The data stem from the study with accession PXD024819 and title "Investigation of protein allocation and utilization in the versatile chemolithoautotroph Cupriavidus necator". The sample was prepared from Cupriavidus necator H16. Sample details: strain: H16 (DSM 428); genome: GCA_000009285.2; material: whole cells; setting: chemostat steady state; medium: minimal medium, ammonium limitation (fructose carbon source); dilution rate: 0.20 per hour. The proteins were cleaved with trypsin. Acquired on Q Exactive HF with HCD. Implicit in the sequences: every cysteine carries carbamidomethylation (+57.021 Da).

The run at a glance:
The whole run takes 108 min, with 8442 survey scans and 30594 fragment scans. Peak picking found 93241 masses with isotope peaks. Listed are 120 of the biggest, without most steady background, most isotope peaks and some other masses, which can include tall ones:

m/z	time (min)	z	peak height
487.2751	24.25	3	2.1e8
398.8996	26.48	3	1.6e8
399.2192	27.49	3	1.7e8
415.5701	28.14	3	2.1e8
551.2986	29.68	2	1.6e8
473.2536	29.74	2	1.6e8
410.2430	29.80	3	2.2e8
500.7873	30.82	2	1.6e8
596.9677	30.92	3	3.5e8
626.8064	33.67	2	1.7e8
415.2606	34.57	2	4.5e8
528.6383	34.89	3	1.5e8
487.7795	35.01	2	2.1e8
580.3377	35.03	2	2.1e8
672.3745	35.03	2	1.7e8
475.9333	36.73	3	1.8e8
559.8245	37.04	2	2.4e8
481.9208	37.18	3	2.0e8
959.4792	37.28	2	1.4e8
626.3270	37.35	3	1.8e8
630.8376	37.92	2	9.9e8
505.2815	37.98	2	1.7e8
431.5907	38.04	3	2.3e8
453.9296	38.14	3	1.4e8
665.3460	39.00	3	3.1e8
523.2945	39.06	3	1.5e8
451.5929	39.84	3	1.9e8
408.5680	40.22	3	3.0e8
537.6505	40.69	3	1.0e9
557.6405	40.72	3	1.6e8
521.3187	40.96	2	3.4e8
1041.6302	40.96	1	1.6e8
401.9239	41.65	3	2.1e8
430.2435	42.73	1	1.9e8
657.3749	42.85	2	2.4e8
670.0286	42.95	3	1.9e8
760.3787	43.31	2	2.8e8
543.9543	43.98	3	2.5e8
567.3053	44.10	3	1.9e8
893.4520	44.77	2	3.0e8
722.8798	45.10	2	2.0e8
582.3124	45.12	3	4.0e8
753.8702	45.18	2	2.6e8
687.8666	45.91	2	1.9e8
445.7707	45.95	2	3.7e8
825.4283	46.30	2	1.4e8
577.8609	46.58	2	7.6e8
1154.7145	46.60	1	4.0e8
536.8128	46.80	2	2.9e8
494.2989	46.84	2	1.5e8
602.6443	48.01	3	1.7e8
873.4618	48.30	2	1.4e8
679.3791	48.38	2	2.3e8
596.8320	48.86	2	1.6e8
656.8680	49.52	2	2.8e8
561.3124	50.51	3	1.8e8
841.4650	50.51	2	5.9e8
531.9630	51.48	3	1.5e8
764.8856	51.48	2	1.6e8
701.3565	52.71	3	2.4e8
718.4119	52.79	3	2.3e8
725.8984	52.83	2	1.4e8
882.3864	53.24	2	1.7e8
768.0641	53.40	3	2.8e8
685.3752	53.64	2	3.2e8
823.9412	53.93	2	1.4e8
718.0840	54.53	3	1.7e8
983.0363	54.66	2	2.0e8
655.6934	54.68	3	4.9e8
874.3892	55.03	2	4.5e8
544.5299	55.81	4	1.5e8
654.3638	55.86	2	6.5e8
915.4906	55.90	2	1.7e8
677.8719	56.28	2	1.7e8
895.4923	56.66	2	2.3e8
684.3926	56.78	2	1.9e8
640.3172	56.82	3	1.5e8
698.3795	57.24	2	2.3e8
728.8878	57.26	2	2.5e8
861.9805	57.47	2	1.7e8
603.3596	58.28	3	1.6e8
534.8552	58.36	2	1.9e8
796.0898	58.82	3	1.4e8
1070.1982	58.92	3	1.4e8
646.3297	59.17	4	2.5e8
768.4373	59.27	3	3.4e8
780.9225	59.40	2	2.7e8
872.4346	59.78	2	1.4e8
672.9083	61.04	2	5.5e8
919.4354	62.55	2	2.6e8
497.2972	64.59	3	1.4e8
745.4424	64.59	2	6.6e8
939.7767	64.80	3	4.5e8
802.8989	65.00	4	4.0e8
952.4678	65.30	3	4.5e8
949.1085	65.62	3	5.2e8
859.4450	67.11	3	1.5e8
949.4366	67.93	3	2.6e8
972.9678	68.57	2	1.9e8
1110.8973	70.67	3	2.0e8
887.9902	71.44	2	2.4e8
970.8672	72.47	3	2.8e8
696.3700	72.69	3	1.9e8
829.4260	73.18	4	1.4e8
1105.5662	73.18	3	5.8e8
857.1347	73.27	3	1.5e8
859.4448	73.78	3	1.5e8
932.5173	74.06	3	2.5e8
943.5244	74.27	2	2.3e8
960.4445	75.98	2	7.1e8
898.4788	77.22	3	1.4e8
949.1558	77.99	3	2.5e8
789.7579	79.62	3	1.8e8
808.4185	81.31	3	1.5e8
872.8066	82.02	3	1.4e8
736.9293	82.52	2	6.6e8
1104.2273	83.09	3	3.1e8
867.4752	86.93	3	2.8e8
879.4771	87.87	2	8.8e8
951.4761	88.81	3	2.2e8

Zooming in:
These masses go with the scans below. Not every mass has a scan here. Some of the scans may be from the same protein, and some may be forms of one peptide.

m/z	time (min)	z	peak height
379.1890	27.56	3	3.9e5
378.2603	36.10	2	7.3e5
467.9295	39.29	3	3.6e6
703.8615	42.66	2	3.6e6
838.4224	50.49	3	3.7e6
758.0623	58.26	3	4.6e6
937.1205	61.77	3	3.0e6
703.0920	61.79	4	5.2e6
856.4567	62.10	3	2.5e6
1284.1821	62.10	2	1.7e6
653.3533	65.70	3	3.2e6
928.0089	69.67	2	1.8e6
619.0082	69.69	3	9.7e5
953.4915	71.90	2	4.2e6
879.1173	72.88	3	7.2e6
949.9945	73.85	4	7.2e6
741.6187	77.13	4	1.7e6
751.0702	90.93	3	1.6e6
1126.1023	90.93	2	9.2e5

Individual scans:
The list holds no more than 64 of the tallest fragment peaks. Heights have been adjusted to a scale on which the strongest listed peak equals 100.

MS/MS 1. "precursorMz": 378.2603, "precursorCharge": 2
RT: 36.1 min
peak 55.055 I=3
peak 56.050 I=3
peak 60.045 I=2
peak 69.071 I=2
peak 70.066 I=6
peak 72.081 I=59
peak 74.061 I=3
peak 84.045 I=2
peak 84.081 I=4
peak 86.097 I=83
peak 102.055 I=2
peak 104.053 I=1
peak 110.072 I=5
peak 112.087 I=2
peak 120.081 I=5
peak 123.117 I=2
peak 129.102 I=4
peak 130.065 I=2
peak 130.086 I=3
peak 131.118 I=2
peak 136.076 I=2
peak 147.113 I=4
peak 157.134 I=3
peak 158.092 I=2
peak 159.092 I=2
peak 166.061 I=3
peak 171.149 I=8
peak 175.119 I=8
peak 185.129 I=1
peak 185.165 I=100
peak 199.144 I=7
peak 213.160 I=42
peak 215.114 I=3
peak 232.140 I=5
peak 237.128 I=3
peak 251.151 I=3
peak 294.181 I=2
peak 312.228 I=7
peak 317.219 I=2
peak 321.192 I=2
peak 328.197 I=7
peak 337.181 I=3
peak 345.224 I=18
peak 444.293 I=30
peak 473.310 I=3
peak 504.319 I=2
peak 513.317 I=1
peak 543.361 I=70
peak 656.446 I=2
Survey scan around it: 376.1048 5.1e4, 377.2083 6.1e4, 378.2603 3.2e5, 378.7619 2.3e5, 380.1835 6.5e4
Interpreted peaks:
- Imm-V, 72.081
- Imm-L/I, 86.097
- Imm-R-NH3, 112.087
- y1-NH3, 158.092
- int(VV-CO), 171.149
- y1, 175.119
- a2, 185.165
- int(VV), 199.144
- b2, 213.160
- y2-NH3, 215.114
- y2, 232.140
- b3, 312.228
- y3-NH3, 328.197
- y3, 345.224
- y4, 444.293
- y5, 543.361
- y6, 656.446
Hits:
1) VIVVLGR	secure, 99%

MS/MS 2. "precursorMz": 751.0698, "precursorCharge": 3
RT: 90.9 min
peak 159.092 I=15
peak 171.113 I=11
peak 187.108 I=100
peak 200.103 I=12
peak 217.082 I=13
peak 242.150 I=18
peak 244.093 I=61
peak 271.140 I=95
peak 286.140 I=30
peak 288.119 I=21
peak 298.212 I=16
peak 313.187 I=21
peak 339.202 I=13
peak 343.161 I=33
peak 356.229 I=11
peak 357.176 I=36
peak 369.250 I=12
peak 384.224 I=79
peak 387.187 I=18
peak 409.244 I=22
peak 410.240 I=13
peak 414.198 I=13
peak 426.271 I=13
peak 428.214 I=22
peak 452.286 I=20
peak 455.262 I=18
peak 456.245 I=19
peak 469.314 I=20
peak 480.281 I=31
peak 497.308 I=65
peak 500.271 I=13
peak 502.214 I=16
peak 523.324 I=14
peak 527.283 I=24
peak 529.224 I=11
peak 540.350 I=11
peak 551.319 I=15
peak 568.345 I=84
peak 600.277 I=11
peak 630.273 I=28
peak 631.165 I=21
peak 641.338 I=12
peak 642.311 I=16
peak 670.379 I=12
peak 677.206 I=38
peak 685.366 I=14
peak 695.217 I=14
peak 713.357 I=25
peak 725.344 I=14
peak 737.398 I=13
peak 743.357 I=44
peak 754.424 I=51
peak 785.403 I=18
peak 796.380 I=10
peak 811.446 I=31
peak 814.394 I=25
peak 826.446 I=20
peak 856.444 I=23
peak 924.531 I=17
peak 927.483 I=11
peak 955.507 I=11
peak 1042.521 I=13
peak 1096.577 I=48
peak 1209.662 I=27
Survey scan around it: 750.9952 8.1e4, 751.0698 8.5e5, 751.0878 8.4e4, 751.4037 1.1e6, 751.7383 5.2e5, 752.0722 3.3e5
Interpreted peaks:
- Imm-W, 159.092
- int(GL), 171.113
- y2, 187.108
- int(AQ), 200.103
- int(TD), 217.082
- int(QL), 242.150
- int(DQ), 244.093
- b3, 271.140
- int(GLD), 286.140
- int(TDA), 288.119
- int(LLA), 298.212
- int(AQL), 313.187
- int(VDQ), 343.161
- a4, 356.229
- int(DQI), 357.176
- b4, 384.224
- int(TDAV), 387.187
- y4-H2O, 410.240
- int(AVDQ), 414.198
- int(AQLL), 426.271
- int(DQIA), 428.214
- int(VDQI), 456.245
- a5, 469.314
- b5-NH3, 480.281
- b5, 497.308
- a6, 540.350
- b6-NH3, 551.319
- b6, 568.345
- b7-NH3, 737.398
- b7, 754.424
- b8, 811.446
- b9, 924.531
- b11, 1096.577
- b12, 1209.662
Hits:
1) AAQLLAWGLDGLITDAVDQIAP	probable, 90%

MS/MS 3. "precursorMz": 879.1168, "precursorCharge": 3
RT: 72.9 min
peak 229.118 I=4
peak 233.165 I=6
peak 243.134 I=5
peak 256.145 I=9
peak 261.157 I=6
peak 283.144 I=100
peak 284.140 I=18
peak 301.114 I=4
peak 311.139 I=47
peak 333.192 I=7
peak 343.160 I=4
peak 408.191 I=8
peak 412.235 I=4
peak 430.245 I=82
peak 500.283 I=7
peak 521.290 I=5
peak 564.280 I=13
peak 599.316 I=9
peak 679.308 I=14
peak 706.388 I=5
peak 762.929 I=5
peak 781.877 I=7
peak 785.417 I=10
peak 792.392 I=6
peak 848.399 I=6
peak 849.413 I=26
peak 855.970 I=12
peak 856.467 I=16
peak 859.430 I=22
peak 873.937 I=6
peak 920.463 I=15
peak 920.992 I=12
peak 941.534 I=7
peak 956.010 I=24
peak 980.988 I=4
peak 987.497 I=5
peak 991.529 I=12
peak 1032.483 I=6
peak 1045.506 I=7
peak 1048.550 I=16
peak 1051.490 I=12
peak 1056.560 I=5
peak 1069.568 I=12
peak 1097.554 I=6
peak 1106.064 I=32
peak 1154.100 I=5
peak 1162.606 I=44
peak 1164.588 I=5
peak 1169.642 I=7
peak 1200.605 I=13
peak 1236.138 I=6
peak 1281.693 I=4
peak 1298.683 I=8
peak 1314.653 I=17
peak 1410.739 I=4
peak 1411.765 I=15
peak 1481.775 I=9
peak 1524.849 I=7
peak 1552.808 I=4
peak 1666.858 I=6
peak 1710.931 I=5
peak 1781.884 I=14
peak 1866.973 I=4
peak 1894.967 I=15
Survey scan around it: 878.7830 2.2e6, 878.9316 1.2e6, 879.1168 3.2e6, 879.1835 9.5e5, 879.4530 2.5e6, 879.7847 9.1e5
Interpreted peaks:
- int(LD), 229.118
- int(LE), 243.134
- int(PW-CO), 256.145
- a2, 283.144
- int(PW), 284.140
- int(DNA), 301.114
- b2, 311.139
- y2, 333.192
- int(LDN), 343.160
- y3-H2O, 412.235
- y3, 430.245
- y12++, 706.388
- y13++, 762.929
- y14++, 855.970
- y14++ isotope, 856.467
- y8, 941.534
- y16++, 956.010
- y17++, 991.529
- y18++, 1048.550
- y9, 1056.560
- y19-NH3++, 1097.554
- y19++, 1106.064
- y20-NH3++, 1154.100
- y20++, 1162.606
- y10, 1169.642
- y21++, 1236.138
- y11, 1298.683
- y12, 1411.765
- y13, 1524.849
- y14, 1710.931
Hits:
1) YFLDNAAEWILELDRGQGIPWK selected as M+1	secure, 99%

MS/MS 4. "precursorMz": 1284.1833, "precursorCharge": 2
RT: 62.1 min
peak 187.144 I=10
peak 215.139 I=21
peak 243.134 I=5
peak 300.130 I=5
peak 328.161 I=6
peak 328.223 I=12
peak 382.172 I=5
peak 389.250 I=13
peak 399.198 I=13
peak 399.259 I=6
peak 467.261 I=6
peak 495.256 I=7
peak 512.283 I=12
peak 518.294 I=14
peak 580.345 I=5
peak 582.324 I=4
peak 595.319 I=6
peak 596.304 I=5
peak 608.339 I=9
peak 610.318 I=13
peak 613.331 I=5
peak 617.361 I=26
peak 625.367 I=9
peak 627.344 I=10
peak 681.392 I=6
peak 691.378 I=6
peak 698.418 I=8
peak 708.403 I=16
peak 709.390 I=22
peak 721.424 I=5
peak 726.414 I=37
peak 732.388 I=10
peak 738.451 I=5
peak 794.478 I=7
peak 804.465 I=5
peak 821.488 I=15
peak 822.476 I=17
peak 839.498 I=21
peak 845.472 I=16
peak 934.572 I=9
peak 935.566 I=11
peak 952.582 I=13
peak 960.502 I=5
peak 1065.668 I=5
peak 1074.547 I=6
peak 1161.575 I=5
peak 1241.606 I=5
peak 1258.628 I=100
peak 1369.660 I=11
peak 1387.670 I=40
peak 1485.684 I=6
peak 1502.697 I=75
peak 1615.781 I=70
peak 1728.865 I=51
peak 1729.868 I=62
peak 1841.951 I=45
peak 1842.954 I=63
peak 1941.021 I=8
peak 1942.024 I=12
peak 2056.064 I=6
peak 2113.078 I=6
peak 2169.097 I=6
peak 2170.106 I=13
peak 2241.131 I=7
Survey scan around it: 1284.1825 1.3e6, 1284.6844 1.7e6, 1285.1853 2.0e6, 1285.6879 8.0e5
Interpreted peaks:
- a2, 187.144
- b2, 215.139
- int(AGGN), 300.130
- int(GGNV), 328.161
- b3, 328.223
- y3, 389.250
- b4, 399.259
- y4, 518.294
- b7-NH3, 610.318
- y5, 617.361
- b7, 627.344
- a8, 698.418
- b8-H2O, 708.403
- b8-NH3, 709.390
- b8, 726.414
- y6, 732.388
- b9-H2O, 821.488
- b9-NH3, 822.476
- b9, 839.498
- y7, 845.472
- b10-H2O, 934.572
- b10, 952.582
- y8, 960.502
- b11, 1065.668
- y9, 1074.547
- y10, 1161.575
- y11-NH3, 1241.606
- y11, 1258.628
- y12-H2O, 1369.660
- y12, 1387.670
- y13, 1502.697
- y14, 1615.781
- y15, 1728.865
- y15 isotope, 1729.868
- y16, 1841.951
- y16 isotope, 1842.954
- y17, 1941.021
- y17 isotope, 1942.024
- y20, 2169.097
- y20 isotope, 2170.106
Hits:
1) TLIAGGNVLLLDEPSNDLDVETLR	secure, 99%

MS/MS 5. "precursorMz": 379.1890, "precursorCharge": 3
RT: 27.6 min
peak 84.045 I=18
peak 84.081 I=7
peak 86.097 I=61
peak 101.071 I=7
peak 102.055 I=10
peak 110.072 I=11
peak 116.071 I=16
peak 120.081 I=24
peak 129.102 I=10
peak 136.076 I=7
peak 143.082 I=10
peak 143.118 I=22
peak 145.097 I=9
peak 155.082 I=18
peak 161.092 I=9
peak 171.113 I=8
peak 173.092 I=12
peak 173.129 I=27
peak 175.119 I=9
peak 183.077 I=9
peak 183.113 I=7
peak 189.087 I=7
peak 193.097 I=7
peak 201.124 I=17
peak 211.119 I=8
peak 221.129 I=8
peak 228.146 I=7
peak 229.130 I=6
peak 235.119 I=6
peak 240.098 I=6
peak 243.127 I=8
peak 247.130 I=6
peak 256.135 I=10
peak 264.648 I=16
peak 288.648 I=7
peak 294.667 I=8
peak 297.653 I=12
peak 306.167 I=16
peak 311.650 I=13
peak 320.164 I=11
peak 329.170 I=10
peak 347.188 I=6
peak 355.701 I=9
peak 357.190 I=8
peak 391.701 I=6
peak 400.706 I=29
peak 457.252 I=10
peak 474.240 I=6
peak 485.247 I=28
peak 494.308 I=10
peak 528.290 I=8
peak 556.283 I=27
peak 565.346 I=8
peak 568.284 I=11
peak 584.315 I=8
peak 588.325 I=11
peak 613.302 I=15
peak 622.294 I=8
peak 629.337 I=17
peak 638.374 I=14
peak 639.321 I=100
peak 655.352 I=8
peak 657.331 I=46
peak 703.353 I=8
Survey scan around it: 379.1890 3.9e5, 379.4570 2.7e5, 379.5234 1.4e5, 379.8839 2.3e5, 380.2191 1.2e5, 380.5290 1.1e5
Interpreted peaks: none made
Hits: unknown

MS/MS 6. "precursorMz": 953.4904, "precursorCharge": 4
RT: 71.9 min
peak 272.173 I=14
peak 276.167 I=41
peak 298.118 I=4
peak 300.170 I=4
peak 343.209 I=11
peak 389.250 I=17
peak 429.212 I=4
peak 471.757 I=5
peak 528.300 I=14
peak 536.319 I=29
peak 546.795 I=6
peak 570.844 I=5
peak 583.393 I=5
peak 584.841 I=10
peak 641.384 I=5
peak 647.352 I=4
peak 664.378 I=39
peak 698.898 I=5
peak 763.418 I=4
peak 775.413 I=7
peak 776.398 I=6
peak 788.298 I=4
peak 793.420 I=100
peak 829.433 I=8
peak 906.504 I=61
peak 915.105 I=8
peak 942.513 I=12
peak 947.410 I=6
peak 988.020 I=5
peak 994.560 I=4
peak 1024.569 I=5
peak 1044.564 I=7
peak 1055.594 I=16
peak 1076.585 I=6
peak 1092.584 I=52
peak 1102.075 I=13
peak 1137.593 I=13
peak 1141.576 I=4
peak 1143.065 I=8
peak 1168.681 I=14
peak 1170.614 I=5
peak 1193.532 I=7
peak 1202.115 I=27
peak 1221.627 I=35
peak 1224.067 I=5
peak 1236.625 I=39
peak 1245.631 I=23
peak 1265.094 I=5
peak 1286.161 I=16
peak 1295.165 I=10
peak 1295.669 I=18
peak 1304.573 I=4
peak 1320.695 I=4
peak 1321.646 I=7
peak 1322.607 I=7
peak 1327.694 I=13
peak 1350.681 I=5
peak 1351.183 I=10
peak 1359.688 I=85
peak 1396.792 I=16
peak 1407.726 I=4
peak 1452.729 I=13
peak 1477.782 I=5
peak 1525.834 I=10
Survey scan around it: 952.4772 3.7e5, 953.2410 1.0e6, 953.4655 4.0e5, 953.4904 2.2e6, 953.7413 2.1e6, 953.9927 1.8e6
Interpreted peaks:
- y2, 276.167
- int(WL), 300.170
- y3, 389.250
- int(EWL), 429.212
- b8++, 471.757
- b9++, 528.300
- y4, 536.319
- y8++, 546.795
- b5, 583.393
- b10++, 584.841
- b11++, 641.384
- y5-NH3, 647.352
- y5, 664.378
- b12++, 698.898
- b13++, 763.418
- y6-H2O, 775.413
- y6-NH3, 776.398
- y6, 793.420
- y7, 906.504
- b8, 942.513
- b17++, 988.020
- b18++, 1044.564
- b9, 1055.594
- y8, 1092.584
- b19++, 1102.075
- b20++, 1137.593
- y19++, 1143.065
- b10, 1168.681
- b21++, 1202.115
- y9, 1221.627
- b22-H2O++, 1236.625
- b22++, 1245.631
- y21++, 1265.094
- b23-H2O++, 1286.161
- b23++, 1295.165
- b23++ isotope, 1295.669
- y10, 1320.695
- y22++, 1321.646
- b24-H2O++, 1350.681
- b24-NH3++, 1351.183
- b24++, 1359.688
- b12, 1396.792
- y11, 1407.726
- b25++, 1452.729
- b13, 1525.834
Hits:
1) LLLSRPDM[Oxidation]LLLDEPTNHLDAESVEWLEQFLTR selected as M+1	secure, 99%

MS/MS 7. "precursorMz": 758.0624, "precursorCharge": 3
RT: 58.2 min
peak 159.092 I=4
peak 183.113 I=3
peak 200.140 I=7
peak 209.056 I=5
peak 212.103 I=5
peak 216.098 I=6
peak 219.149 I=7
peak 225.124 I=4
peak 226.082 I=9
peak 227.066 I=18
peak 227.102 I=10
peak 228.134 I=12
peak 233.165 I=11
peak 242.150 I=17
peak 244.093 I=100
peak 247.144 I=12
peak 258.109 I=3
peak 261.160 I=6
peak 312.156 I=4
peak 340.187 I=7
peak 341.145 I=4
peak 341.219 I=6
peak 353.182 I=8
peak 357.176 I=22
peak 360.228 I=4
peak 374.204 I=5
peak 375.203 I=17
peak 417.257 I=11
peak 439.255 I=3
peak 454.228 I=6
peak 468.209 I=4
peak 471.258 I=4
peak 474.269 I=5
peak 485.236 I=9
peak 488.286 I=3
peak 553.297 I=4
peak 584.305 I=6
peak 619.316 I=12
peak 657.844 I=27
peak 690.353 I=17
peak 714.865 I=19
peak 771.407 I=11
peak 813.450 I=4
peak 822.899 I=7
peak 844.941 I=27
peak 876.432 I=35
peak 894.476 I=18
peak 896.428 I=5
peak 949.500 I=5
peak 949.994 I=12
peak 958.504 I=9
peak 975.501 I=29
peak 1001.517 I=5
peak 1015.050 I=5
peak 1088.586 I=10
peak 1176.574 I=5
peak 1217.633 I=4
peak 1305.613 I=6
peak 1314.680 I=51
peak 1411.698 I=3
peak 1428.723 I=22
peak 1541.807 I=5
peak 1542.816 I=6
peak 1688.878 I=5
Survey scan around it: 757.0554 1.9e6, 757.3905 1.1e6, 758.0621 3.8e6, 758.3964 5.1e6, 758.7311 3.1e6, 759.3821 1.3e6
Interpreted peaks:
- Imm-W, 159.092
- int(QV-CO), 200.140
- int(NP), 212.103
- a2, 216.098
- int(VF-CO), 219.149
- b2-H2O, 226.082
- b2-NH3, 227.066
- int(PE), 227.102
- int(QV), 228.134
- int(FI-CO), 233.165
- int(QL), 242.150
- b2, 244.093
- int(VF), 247.144
- int(FI), 261.160
- int(PEI), 340.187
- int(NPE), 341.145
- int(LQV), 341.219
- b3, 357.176
- int(VFI), 360.228
- int(QVF), 375.203
- y3, 417.257
- int(PEIV), 439.255
- int(INPE), 454.228
- b4-NH3, 468.209
- int(VFIN), 474.269
- b4, 485.236
- int(LQVF), 488.286
- b5, 584.305
- y5, 619.316
- y11++, 657.844
- y6, 690.353
- y12++, 714.865
- y13++, 771.407
- y14++, 844.941
- y7, 876.432
- y15++, 894.476
- y16-H2O++, 949.500
- y16-NH3++, 949.994
- b8, 958.504
- y8, 975.501
- y17++, 1015.050
- y9, 1088.586
- y10, 1217.633
- y11, 1314.680
- y12-NH3, 1411.698
- y12, 1428.723
- y13, 1541.807
- y13 isotope, 1542.816
- y14, 1688.878
Hits:
1) DQLQVFINPEIVWASDNRK	secure, 99%

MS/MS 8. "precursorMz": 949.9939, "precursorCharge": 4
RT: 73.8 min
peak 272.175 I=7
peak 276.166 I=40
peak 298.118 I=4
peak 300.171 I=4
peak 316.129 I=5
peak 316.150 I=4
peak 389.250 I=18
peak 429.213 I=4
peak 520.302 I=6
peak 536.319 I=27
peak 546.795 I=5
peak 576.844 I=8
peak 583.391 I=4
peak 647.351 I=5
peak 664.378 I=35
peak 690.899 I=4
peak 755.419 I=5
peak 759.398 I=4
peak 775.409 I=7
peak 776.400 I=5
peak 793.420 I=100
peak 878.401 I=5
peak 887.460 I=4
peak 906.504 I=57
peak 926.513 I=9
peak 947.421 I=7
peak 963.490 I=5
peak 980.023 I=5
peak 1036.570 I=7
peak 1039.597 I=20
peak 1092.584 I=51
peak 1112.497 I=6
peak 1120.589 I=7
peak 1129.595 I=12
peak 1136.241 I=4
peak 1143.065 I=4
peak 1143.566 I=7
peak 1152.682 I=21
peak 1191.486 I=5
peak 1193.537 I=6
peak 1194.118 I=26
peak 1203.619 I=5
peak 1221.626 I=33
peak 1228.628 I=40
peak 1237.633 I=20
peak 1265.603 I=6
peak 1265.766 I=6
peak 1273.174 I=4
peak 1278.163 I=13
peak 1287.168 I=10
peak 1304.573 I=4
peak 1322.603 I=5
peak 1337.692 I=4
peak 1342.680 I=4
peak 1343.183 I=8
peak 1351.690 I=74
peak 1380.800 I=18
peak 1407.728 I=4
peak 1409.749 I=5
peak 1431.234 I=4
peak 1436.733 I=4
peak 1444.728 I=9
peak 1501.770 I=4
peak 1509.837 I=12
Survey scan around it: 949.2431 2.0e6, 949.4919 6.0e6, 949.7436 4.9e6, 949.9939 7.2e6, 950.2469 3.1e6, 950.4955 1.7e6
Interpreted peaks:
- int(WL-CO), 272.175
- y2, 276.166
- int(EW-H2O), 298.118
- int(WL), 300.171
- int(EW), 316.129
- int(ESV), 316.150
- y3, 389.250
- int(EWL), 429.213
- b9++, 520.302
- y4, 536.319
- y8++, 546.795
- b10++, 576.844
- b5, 583.391
- y5-NH3, 647.351
- y5, 664.378
- b12++, 690.899
- b13++, 755.419
- y6-H2O, 775.409
- y6-NH3, 776.400
- y6, 793.420
- y7, 906.504
- b8, 926.513
- b25+++, 963.490
- b17++, 980.023
- b18++, 1036.570
- b9, 1039.597
- y8, 1092.584
- b20-H2O++, 1120.589
- b20++, 1129.595
- y19++, 1143.065
- y19++ isotope, 1143.566
- b10, 1152.682
- b21++, 1194.118
- y9-H2O, 1203.619
- y9, 1221.626
- b22-H2O++, 1228.628
- b22++, 1237.633
- b11, 1265.766
- b23-H2O++, 1278.163
- b23++, 1287.168
- b24-H2O++, 1342.680
- b24-NH3++, 1343.183
- b24++, 1351.690
- b12, 1380.800
- y11, 1407.728
- b25++, 1444.728
- b13, 1509.837
Hits:
1) LLLSRPDMLLLDEPTNHLDAESVEWLEQFLTR selected as M+3	secure, 99%

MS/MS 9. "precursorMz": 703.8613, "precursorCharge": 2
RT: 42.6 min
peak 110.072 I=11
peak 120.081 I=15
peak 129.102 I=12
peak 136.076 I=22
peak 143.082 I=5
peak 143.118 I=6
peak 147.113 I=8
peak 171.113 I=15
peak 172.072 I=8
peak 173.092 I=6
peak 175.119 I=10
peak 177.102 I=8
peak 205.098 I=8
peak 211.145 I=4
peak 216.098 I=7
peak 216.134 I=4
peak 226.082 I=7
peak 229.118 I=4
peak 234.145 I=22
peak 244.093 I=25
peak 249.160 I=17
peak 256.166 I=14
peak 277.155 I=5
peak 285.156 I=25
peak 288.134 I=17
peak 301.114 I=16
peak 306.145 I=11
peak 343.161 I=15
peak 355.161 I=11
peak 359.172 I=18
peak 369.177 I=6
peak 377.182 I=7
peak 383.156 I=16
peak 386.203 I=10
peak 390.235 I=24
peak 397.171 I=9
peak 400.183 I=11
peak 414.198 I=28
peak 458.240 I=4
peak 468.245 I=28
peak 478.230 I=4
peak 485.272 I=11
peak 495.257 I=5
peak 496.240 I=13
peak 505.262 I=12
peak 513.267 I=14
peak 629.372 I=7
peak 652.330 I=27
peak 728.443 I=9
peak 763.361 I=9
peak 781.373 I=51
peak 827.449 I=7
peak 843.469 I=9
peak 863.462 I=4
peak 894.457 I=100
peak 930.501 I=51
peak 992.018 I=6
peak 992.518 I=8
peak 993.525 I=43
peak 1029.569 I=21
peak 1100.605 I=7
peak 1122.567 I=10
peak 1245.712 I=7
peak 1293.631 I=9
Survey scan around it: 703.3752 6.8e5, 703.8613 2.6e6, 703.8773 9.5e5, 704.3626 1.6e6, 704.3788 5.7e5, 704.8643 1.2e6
Interpreted peaks:
- Imm-F, 120.081
- y1-H2O, 129.102
- a2, 143.118
- y1, 147.113
- b2, 171.113
- int(GN), 172.072
- int(NE-CO), 216.098
- y2-H2O, 216.134
- int(NE-H2O), 226.082
- int(EV), 229.118
- y2, 234.145
- int(NE), 244.093
- b3, 285.156
- int(GNE), 301.114
- int(NEV), 343.161
- a4, 386.203
- y4, 390.235
- b4-NH3, 397.171
- int(GNEV), 400.183
- b4, 414.198
- a5, 485.272
- b5-H2O, 495.257
- b5-NH3, 496.240
- y5, 505.262
- b5, 513.267
- y6, 652.330
- y7-H2O, 763.361
- y7, 781.373
- y8, 894.457
- y9, 993.525
- y10, 1122.567
- y12, 1293.631
Hits:
1) LGNEVIEFDGVSK	secure, 99%
Another precursor seems to contribute: GFTAVSDVNLQVR/2 at m/z 703.38, with y1 175.119, b2 205.098, b3 306.145, b4 377.182, y5 629.372, y6 728.443, y7 843.469, y8 930.501, y9 1029.569, y10 1100.605

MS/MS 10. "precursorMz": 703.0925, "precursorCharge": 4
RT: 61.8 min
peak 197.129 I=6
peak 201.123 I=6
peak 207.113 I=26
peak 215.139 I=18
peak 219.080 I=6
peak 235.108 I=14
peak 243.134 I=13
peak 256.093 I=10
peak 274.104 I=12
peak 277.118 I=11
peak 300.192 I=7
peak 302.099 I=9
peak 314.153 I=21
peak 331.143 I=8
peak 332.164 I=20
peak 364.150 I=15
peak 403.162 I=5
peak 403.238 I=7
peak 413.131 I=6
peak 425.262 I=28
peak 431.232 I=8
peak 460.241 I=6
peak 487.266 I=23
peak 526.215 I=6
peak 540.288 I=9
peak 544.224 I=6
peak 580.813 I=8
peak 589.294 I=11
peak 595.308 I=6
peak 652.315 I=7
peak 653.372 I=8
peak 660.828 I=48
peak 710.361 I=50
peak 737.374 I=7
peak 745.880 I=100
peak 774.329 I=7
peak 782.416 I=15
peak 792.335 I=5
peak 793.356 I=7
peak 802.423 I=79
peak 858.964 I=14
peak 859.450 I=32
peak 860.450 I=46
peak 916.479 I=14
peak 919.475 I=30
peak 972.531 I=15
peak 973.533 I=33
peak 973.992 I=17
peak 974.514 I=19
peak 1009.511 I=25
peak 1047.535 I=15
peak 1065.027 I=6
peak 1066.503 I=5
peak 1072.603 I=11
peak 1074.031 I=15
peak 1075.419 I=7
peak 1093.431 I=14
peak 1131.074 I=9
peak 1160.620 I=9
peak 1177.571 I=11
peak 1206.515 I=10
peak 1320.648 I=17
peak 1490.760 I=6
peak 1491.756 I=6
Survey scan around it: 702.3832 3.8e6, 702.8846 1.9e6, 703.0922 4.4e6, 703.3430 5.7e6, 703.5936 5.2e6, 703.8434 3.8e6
Interpreted peaks:
- int(SF-CO), 207.113
- int(EL-CO), 215.139
- int(SF), 235.108
- int(EL), 243.134
- b3-H2O, 256.093
- b3, 274.104
- int(FE), 277.118
- int(ADD), 302.099
- int(AVC), 331.143
- int(ESF), 364.150
- b4-H2O, 403.162
- y3, 425.262
- y7++, 460.241
- y4, 540.288
- y9++, 580.813
- y10-NH3++, 652.315
- y5, 653.372
- y10++, 660.828
- y11++, 710.361
- y12-NH3++, 737.374
- y12++, 745.880
- b7-H2O, 774.329
- y6, 782.416
- b7, 792.335
- y13++, 802.423
- y14++, 858.964
- y15++, 916.479
- y7, 919.475
- y16++, 973.992
- y17++, 1009.511
- y8, 1047.535
- y18-H2O++, 1065.027
- y18++, 1074.031
- b10-H2O, 1075.419
- b10, 1093.431
- y9, 1160.620
- b11, 1206.515
- y10, 1320.648
- y12, 1490.760
- y12 isotope, 1491.756
Hits:
1) GESFELEADDLLAVCIQHEIDHLR	secure, 99%
Another precursor seems to contribute: MSLVLGPAFPWGK/2 at m/z 701.88, with b2 219.080, b3 332.164, b4 431.232, y4 487.266, y8 859.450, y9 972.531

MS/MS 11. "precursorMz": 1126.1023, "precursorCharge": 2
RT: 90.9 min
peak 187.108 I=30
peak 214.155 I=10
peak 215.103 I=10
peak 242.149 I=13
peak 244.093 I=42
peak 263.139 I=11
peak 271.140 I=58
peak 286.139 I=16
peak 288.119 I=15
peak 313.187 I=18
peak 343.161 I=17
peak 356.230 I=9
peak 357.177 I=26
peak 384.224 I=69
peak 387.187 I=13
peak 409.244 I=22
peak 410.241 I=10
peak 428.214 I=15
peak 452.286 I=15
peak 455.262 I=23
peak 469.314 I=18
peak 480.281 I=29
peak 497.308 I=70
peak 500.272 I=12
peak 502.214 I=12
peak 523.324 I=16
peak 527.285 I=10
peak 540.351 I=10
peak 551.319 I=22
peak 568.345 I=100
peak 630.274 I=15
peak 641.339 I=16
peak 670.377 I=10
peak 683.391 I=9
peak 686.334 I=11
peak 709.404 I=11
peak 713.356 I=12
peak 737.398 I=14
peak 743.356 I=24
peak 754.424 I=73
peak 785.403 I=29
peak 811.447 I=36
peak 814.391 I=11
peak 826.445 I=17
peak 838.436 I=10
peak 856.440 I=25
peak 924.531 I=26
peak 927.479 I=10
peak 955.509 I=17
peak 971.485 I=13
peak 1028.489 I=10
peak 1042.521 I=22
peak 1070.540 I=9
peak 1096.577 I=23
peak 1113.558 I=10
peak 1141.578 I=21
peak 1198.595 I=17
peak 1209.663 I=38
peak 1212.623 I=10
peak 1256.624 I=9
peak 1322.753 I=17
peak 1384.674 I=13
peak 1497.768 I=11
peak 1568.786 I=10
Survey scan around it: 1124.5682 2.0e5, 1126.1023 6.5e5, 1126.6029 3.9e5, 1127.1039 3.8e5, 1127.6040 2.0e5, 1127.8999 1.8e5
Same neutral mass as scan 2, in a different charge state and at about the same time. The peaks in common include that scan's b5, b6, b7, b8, b9, b11, b12 and y2.
Interpreted peaks:
- y2, 187.108
- int(QL-CO), 214.155
- int(VD), 215.103
- int(QL), 242.149
- int(DQ), 244.093
- b3, 271.140
- int(GLD), 286.139
- int(TDA), 288.119
- int(AQL), 313.187
- int(VDQ), 343.161
- a4, 356.230
- int(DQI), 357.177
- b4, 384.224
- int(TDAV), 387.187
- y4-H2O, 410.241
- int(DQIA), 428.214
- a5, 469.314
- b5-NH3, 480.281
- b5, 497.308
- a6, 540.351
- b6-NH3, 551.319
- b6, 568.345
- b7-NH3, 737.398
- b7, 754.424
- b8, 811.447
- b9, 924.531
- b11, 1096.577
- b12, 1209.663
- b13, 1322.753
- y15, 1497.768
Hits:
1) AAQLLAWGLDGLITDAVDQIAP	secure, 99%

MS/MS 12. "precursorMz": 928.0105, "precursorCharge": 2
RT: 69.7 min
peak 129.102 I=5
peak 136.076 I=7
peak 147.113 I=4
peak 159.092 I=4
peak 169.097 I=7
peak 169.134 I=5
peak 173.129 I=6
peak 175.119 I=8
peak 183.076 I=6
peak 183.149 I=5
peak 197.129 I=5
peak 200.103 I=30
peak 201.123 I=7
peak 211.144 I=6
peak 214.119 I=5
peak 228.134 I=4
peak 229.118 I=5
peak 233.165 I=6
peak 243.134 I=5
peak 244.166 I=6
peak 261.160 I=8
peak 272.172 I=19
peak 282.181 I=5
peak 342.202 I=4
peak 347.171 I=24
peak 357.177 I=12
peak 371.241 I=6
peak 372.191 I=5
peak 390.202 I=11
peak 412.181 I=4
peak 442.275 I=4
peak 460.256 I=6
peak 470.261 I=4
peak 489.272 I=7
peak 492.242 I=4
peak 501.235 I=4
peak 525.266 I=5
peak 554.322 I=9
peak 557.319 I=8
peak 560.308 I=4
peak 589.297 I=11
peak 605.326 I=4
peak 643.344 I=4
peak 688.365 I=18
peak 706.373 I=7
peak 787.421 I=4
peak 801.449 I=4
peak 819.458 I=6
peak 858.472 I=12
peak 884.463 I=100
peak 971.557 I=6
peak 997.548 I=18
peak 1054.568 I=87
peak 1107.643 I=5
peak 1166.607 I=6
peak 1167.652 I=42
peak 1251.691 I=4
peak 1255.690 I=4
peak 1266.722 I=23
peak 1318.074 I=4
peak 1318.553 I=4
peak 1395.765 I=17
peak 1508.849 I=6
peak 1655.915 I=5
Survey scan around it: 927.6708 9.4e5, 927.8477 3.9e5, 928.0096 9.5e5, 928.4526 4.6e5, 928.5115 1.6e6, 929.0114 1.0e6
Interpreted peaks:
- Imm-W, 159.092
- int(VP-CO), 169.134
- y1, 175.119
- b2-NH3, 183.076
- int(IP-CO), 183.149
- int(VP), 197.129
- b2, 200.103
- int(EV-CO), 201.123
- int(IP), 211.144
- int(EV), 229.118
- int(FL-CO), 233.165
- int(LE), 243.134
- int(FL), 261.160
- y2, 272.172
- int(LEV), 342.202
- b3, 347.171
- y3, 371.241
- int(FLE-H2O), 372.191
- int(FLE), 390.202
- b4, 460.256
- int(FLEV), 489.272
- y4, 557.319
- b5, 589.297
- b6, 688.365
- b7, 801.449
- y14-H2O++, 819.458
- b8, 858.472
- y7, 884.463
- b9, 971.557
- y8, 997.548
- y9, 1054.568
- y10, 1167.652
- y11, 1266.722
- y12, 1395.765
- y13, 1508.849
- y14, 1655.915
Hits:
1) AQFLEVLGIPTEWVPR	secure, 99%

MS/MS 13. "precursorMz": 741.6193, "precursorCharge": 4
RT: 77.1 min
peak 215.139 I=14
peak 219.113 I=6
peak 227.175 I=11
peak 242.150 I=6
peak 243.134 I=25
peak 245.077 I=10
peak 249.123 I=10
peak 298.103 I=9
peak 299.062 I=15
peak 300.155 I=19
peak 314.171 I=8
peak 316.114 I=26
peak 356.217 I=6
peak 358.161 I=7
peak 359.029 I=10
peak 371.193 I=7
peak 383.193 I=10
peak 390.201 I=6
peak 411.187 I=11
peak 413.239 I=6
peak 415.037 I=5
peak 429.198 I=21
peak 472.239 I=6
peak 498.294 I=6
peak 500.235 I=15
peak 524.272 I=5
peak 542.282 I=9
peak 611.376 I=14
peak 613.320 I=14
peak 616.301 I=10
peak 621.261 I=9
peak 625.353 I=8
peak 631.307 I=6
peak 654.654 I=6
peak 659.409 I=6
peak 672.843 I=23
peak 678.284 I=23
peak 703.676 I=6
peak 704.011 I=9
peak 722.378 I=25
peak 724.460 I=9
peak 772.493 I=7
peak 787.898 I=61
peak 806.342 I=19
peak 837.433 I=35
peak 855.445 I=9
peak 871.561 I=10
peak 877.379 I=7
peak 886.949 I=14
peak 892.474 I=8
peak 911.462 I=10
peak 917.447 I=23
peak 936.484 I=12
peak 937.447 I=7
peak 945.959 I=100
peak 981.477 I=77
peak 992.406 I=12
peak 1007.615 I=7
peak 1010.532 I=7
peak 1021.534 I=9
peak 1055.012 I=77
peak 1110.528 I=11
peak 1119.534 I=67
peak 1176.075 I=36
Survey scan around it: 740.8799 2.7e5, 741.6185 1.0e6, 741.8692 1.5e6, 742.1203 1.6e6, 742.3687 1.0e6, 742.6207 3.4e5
Interpreted peaks:
- int(LE-CO), 215.139
- int(FA), 219.113
- int(LL), 227.175
- int(LE), 243.134
- int(ED), 245.077
- int(EDA-H2O), 298.103
- int(DAL), 300.155
- b3, 314.171
- int(EDA), 316.114
- int(LLE), 356.217
- int(LED), 358.161
- int(LEF), 390.201
- b4-H2O, 411.187
- int(DALL), 413.239
- b4, 429.198
- a5, 472.239
- b5, 500.235
- b6, 613.320
- y9++, 616.301
- y16+++, 654.654
- y10++, 672.843
- y17+++, 703.676
- y17+++ isotope, 704.011
- y11++, 722.378
- y12++, 787.898
- y13++, 837.433
- b8, 855.445
- y6, 892.474
- y14++, 917.447
- y15-NH3++, 937.447
- y15++, 945.959
- y16++, 981.477
- y17++, 1055.012
- y18-H2O++, 1110.528
- y18++, 1119.534
- y19++, 1176.075
Hits:
1) ALEDALLEFAGCVMVISHDRWFLDR	secure, 99%

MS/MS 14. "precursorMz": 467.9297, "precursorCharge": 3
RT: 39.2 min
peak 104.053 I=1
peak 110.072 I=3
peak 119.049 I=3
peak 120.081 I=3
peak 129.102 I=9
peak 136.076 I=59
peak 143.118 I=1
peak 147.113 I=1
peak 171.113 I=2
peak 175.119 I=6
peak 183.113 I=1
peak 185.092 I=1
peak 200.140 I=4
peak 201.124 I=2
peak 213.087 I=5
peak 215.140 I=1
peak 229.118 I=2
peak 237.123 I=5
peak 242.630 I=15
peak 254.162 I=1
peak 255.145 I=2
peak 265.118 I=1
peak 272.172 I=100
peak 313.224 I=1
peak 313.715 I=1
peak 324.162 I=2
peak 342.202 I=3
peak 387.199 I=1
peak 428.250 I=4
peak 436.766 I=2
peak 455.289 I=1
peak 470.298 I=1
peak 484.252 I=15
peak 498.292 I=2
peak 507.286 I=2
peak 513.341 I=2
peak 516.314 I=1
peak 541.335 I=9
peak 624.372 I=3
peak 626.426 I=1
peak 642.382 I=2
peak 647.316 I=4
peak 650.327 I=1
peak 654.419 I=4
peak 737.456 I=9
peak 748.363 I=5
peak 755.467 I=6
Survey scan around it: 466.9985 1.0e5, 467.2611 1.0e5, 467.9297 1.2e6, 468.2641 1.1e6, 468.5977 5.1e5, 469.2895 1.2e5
Interpreted peaks:
- Imm-Y, 136.076
- y1, 175.119
- b2-NH3, 183.113
- int(PD-CO), 185.092
- b2, 200.140
- int(LD-CO), 201.124
- int(PD), 213.087
- int(LT), 215.140
- int(LD), 229.118
- int(TY-CO), 237.123
- y4++, 242.630
- y2-H2O, 254.162
- y2-NH3, 255.145
- int(TY), 265.118
- y2, 272.172
- b3, 313.224
- y5++, 324.162
- int(LDI), 342.202
- y3, 387.199
- b4, 428.250
- int(LDIL), 455.289
- int(KLDI), 470.298
- y4, 484.252
- a5, 513.341
- b5, 541.335
- a6, 626.426
- y5, 647.316
- b6, 654.419
- b7-H2O, 737.456
- y6, 748.363
- b7, 755.467
Hits:
1) AKLDILTYPDPR	secure, 99%

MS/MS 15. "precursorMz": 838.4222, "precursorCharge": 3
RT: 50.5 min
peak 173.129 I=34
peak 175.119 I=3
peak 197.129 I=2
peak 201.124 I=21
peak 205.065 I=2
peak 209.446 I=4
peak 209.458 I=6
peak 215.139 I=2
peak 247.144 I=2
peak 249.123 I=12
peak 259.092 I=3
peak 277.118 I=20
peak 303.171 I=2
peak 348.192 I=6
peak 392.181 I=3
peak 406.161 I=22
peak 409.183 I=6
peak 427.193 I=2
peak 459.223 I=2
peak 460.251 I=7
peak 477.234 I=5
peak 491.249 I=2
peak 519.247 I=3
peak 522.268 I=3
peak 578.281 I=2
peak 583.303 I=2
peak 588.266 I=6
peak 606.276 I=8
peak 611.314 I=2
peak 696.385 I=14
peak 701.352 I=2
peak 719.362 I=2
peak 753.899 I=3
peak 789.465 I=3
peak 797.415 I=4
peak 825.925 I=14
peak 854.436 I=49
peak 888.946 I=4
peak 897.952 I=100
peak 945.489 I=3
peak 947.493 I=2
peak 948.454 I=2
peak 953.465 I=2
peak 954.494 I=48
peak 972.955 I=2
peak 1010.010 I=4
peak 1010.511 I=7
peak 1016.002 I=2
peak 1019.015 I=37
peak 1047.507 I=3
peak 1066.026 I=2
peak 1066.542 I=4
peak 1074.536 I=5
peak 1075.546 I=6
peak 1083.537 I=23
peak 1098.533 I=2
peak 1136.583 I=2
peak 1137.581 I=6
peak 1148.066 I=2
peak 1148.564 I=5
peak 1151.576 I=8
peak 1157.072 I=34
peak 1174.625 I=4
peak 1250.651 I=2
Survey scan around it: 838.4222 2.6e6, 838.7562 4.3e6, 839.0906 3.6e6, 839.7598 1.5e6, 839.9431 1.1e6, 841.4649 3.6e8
Interpreted peaks:
- a2, 173.129
- y1, 175.119
- int(LT-H2O), 197.129
- b2, 201.124
- int(LT), 215.139
- int(VF), 247.144
- int(FE-CO), 249.123
- int(EE), 259.092
- int(FE), 277.118
- b3, 348.192
- int(FEE), 406.161
- b4-H2O, 459.223
- y4, 460.251
- b4, 477.234
- int(FEEI), 519.247
- a5, 578.281
- y10++, 583.303
- b5-H2O, 588.266
- b5, 606.276
- y12++, 696.385
- b6-H2O, 701.352
- b6, 719.362
- y13++, 753.899
- y14++, 797.415
- y15++, 825.925
- y16++, 854.436
- y17-H2O++, 888.946
- y17++, 897.952
- y18-H2O++, 945.489
- y8-NH3, 948.454
- y18++, 954.494
- y19-H2O++, 1010.010
- y19-NH3++, 1010.511
- y19++, 1019.015
- y20-H2O++, 1074.536
- y20++, 1083.537
- y21-H2O++, 1148.066
- y10-NH3, 1148.564
- y21++, 1157.072
Hits:
1) TVFEEISGGSDILTVGRYETPSR	secure, 99%

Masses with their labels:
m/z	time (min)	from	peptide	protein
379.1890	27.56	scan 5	unlabelled	-
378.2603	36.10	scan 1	VIVVLGR	Type-4 uracil-DNA glycosylase (A0AAE6DGF2)
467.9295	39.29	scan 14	AKLDILTYPDPR	def
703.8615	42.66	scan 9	LGNEVIEFDGVSK	ettA
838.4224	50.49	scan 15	TVFEEISGGSDILTVGRYETPSR	ettA
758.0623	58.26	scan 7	DQLQVFINPEIVWASDNRK	def
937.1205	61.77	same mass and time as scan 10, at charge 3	GESFELEADDLLAVCIQHEIDHLR	def
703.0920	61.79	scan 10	GESFELEADDLLAVCIQHEIDHLR	def
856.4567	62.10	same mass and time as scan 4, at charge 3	TLIAGGNVLLLDEPSNDLDVETLR	ettA
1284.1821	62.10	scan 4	TLIAGGNVLLLDEPSNDLDVETLR	ettA
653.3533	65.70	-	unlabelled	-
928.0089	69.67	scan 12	AQFLEVLGIPTEWVPR	Type-4 uracil-DNA glycosylase (A0AAE6DGF2)
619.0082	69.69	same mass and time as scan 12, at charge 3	AQFLEVLGIPTEWVPR	Type-4 uracil-DNA glycosylase (A0AAE6DGF2)
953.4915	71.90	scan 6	LLLSRPDM[Oxidation]LLLDEPTNHLDAESVEWLEQFLTR selected as M+1	ettA
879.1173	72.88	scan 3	YFLDNAAEWILELDRGQGIPWK selected as M+1	ettA
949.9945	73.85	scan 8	LLLSRPDMLLLDEPTNHLDAESVEWLEQFLTR selected as M+3	ettA
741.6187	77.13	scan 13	ALEDALLEFAGCVMVISHDRWFLDR	ettA
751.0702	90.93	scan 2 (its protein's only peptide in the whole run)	AAQLLAWGLDGLITDAVDQIAP	ugpQ (rests on one peptide)
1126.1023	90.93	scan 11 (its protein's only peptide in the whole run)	AAQLLAWGLDGLITDAVDQIAP	ugpQ (rests on one peptide)

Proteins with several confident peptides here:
- Scans 1 and 12: 2 peptides of Type-4 uracil-DNA glycosylase (E6A55_10845, A0AAE6DGF2). These scans cover residues 5-20 and 218-224 of its 289 residues.
- Scans 3, 4, 6, 8, 9, 13 and 15: 6 peptides of Energy-dependent translational throttle protein EttA (ettA, Q0K6E2). These scans cover residues 176-207, 220-241, 319-331, 403-425 and 458-506 of its 555 residues.
- Scans 7, 10 and 14: 3 peptides of Peptide deformylase (def, Q0K5G5). These scans cover residues 2-13, 68-86 and 117-140 of its 168 residues.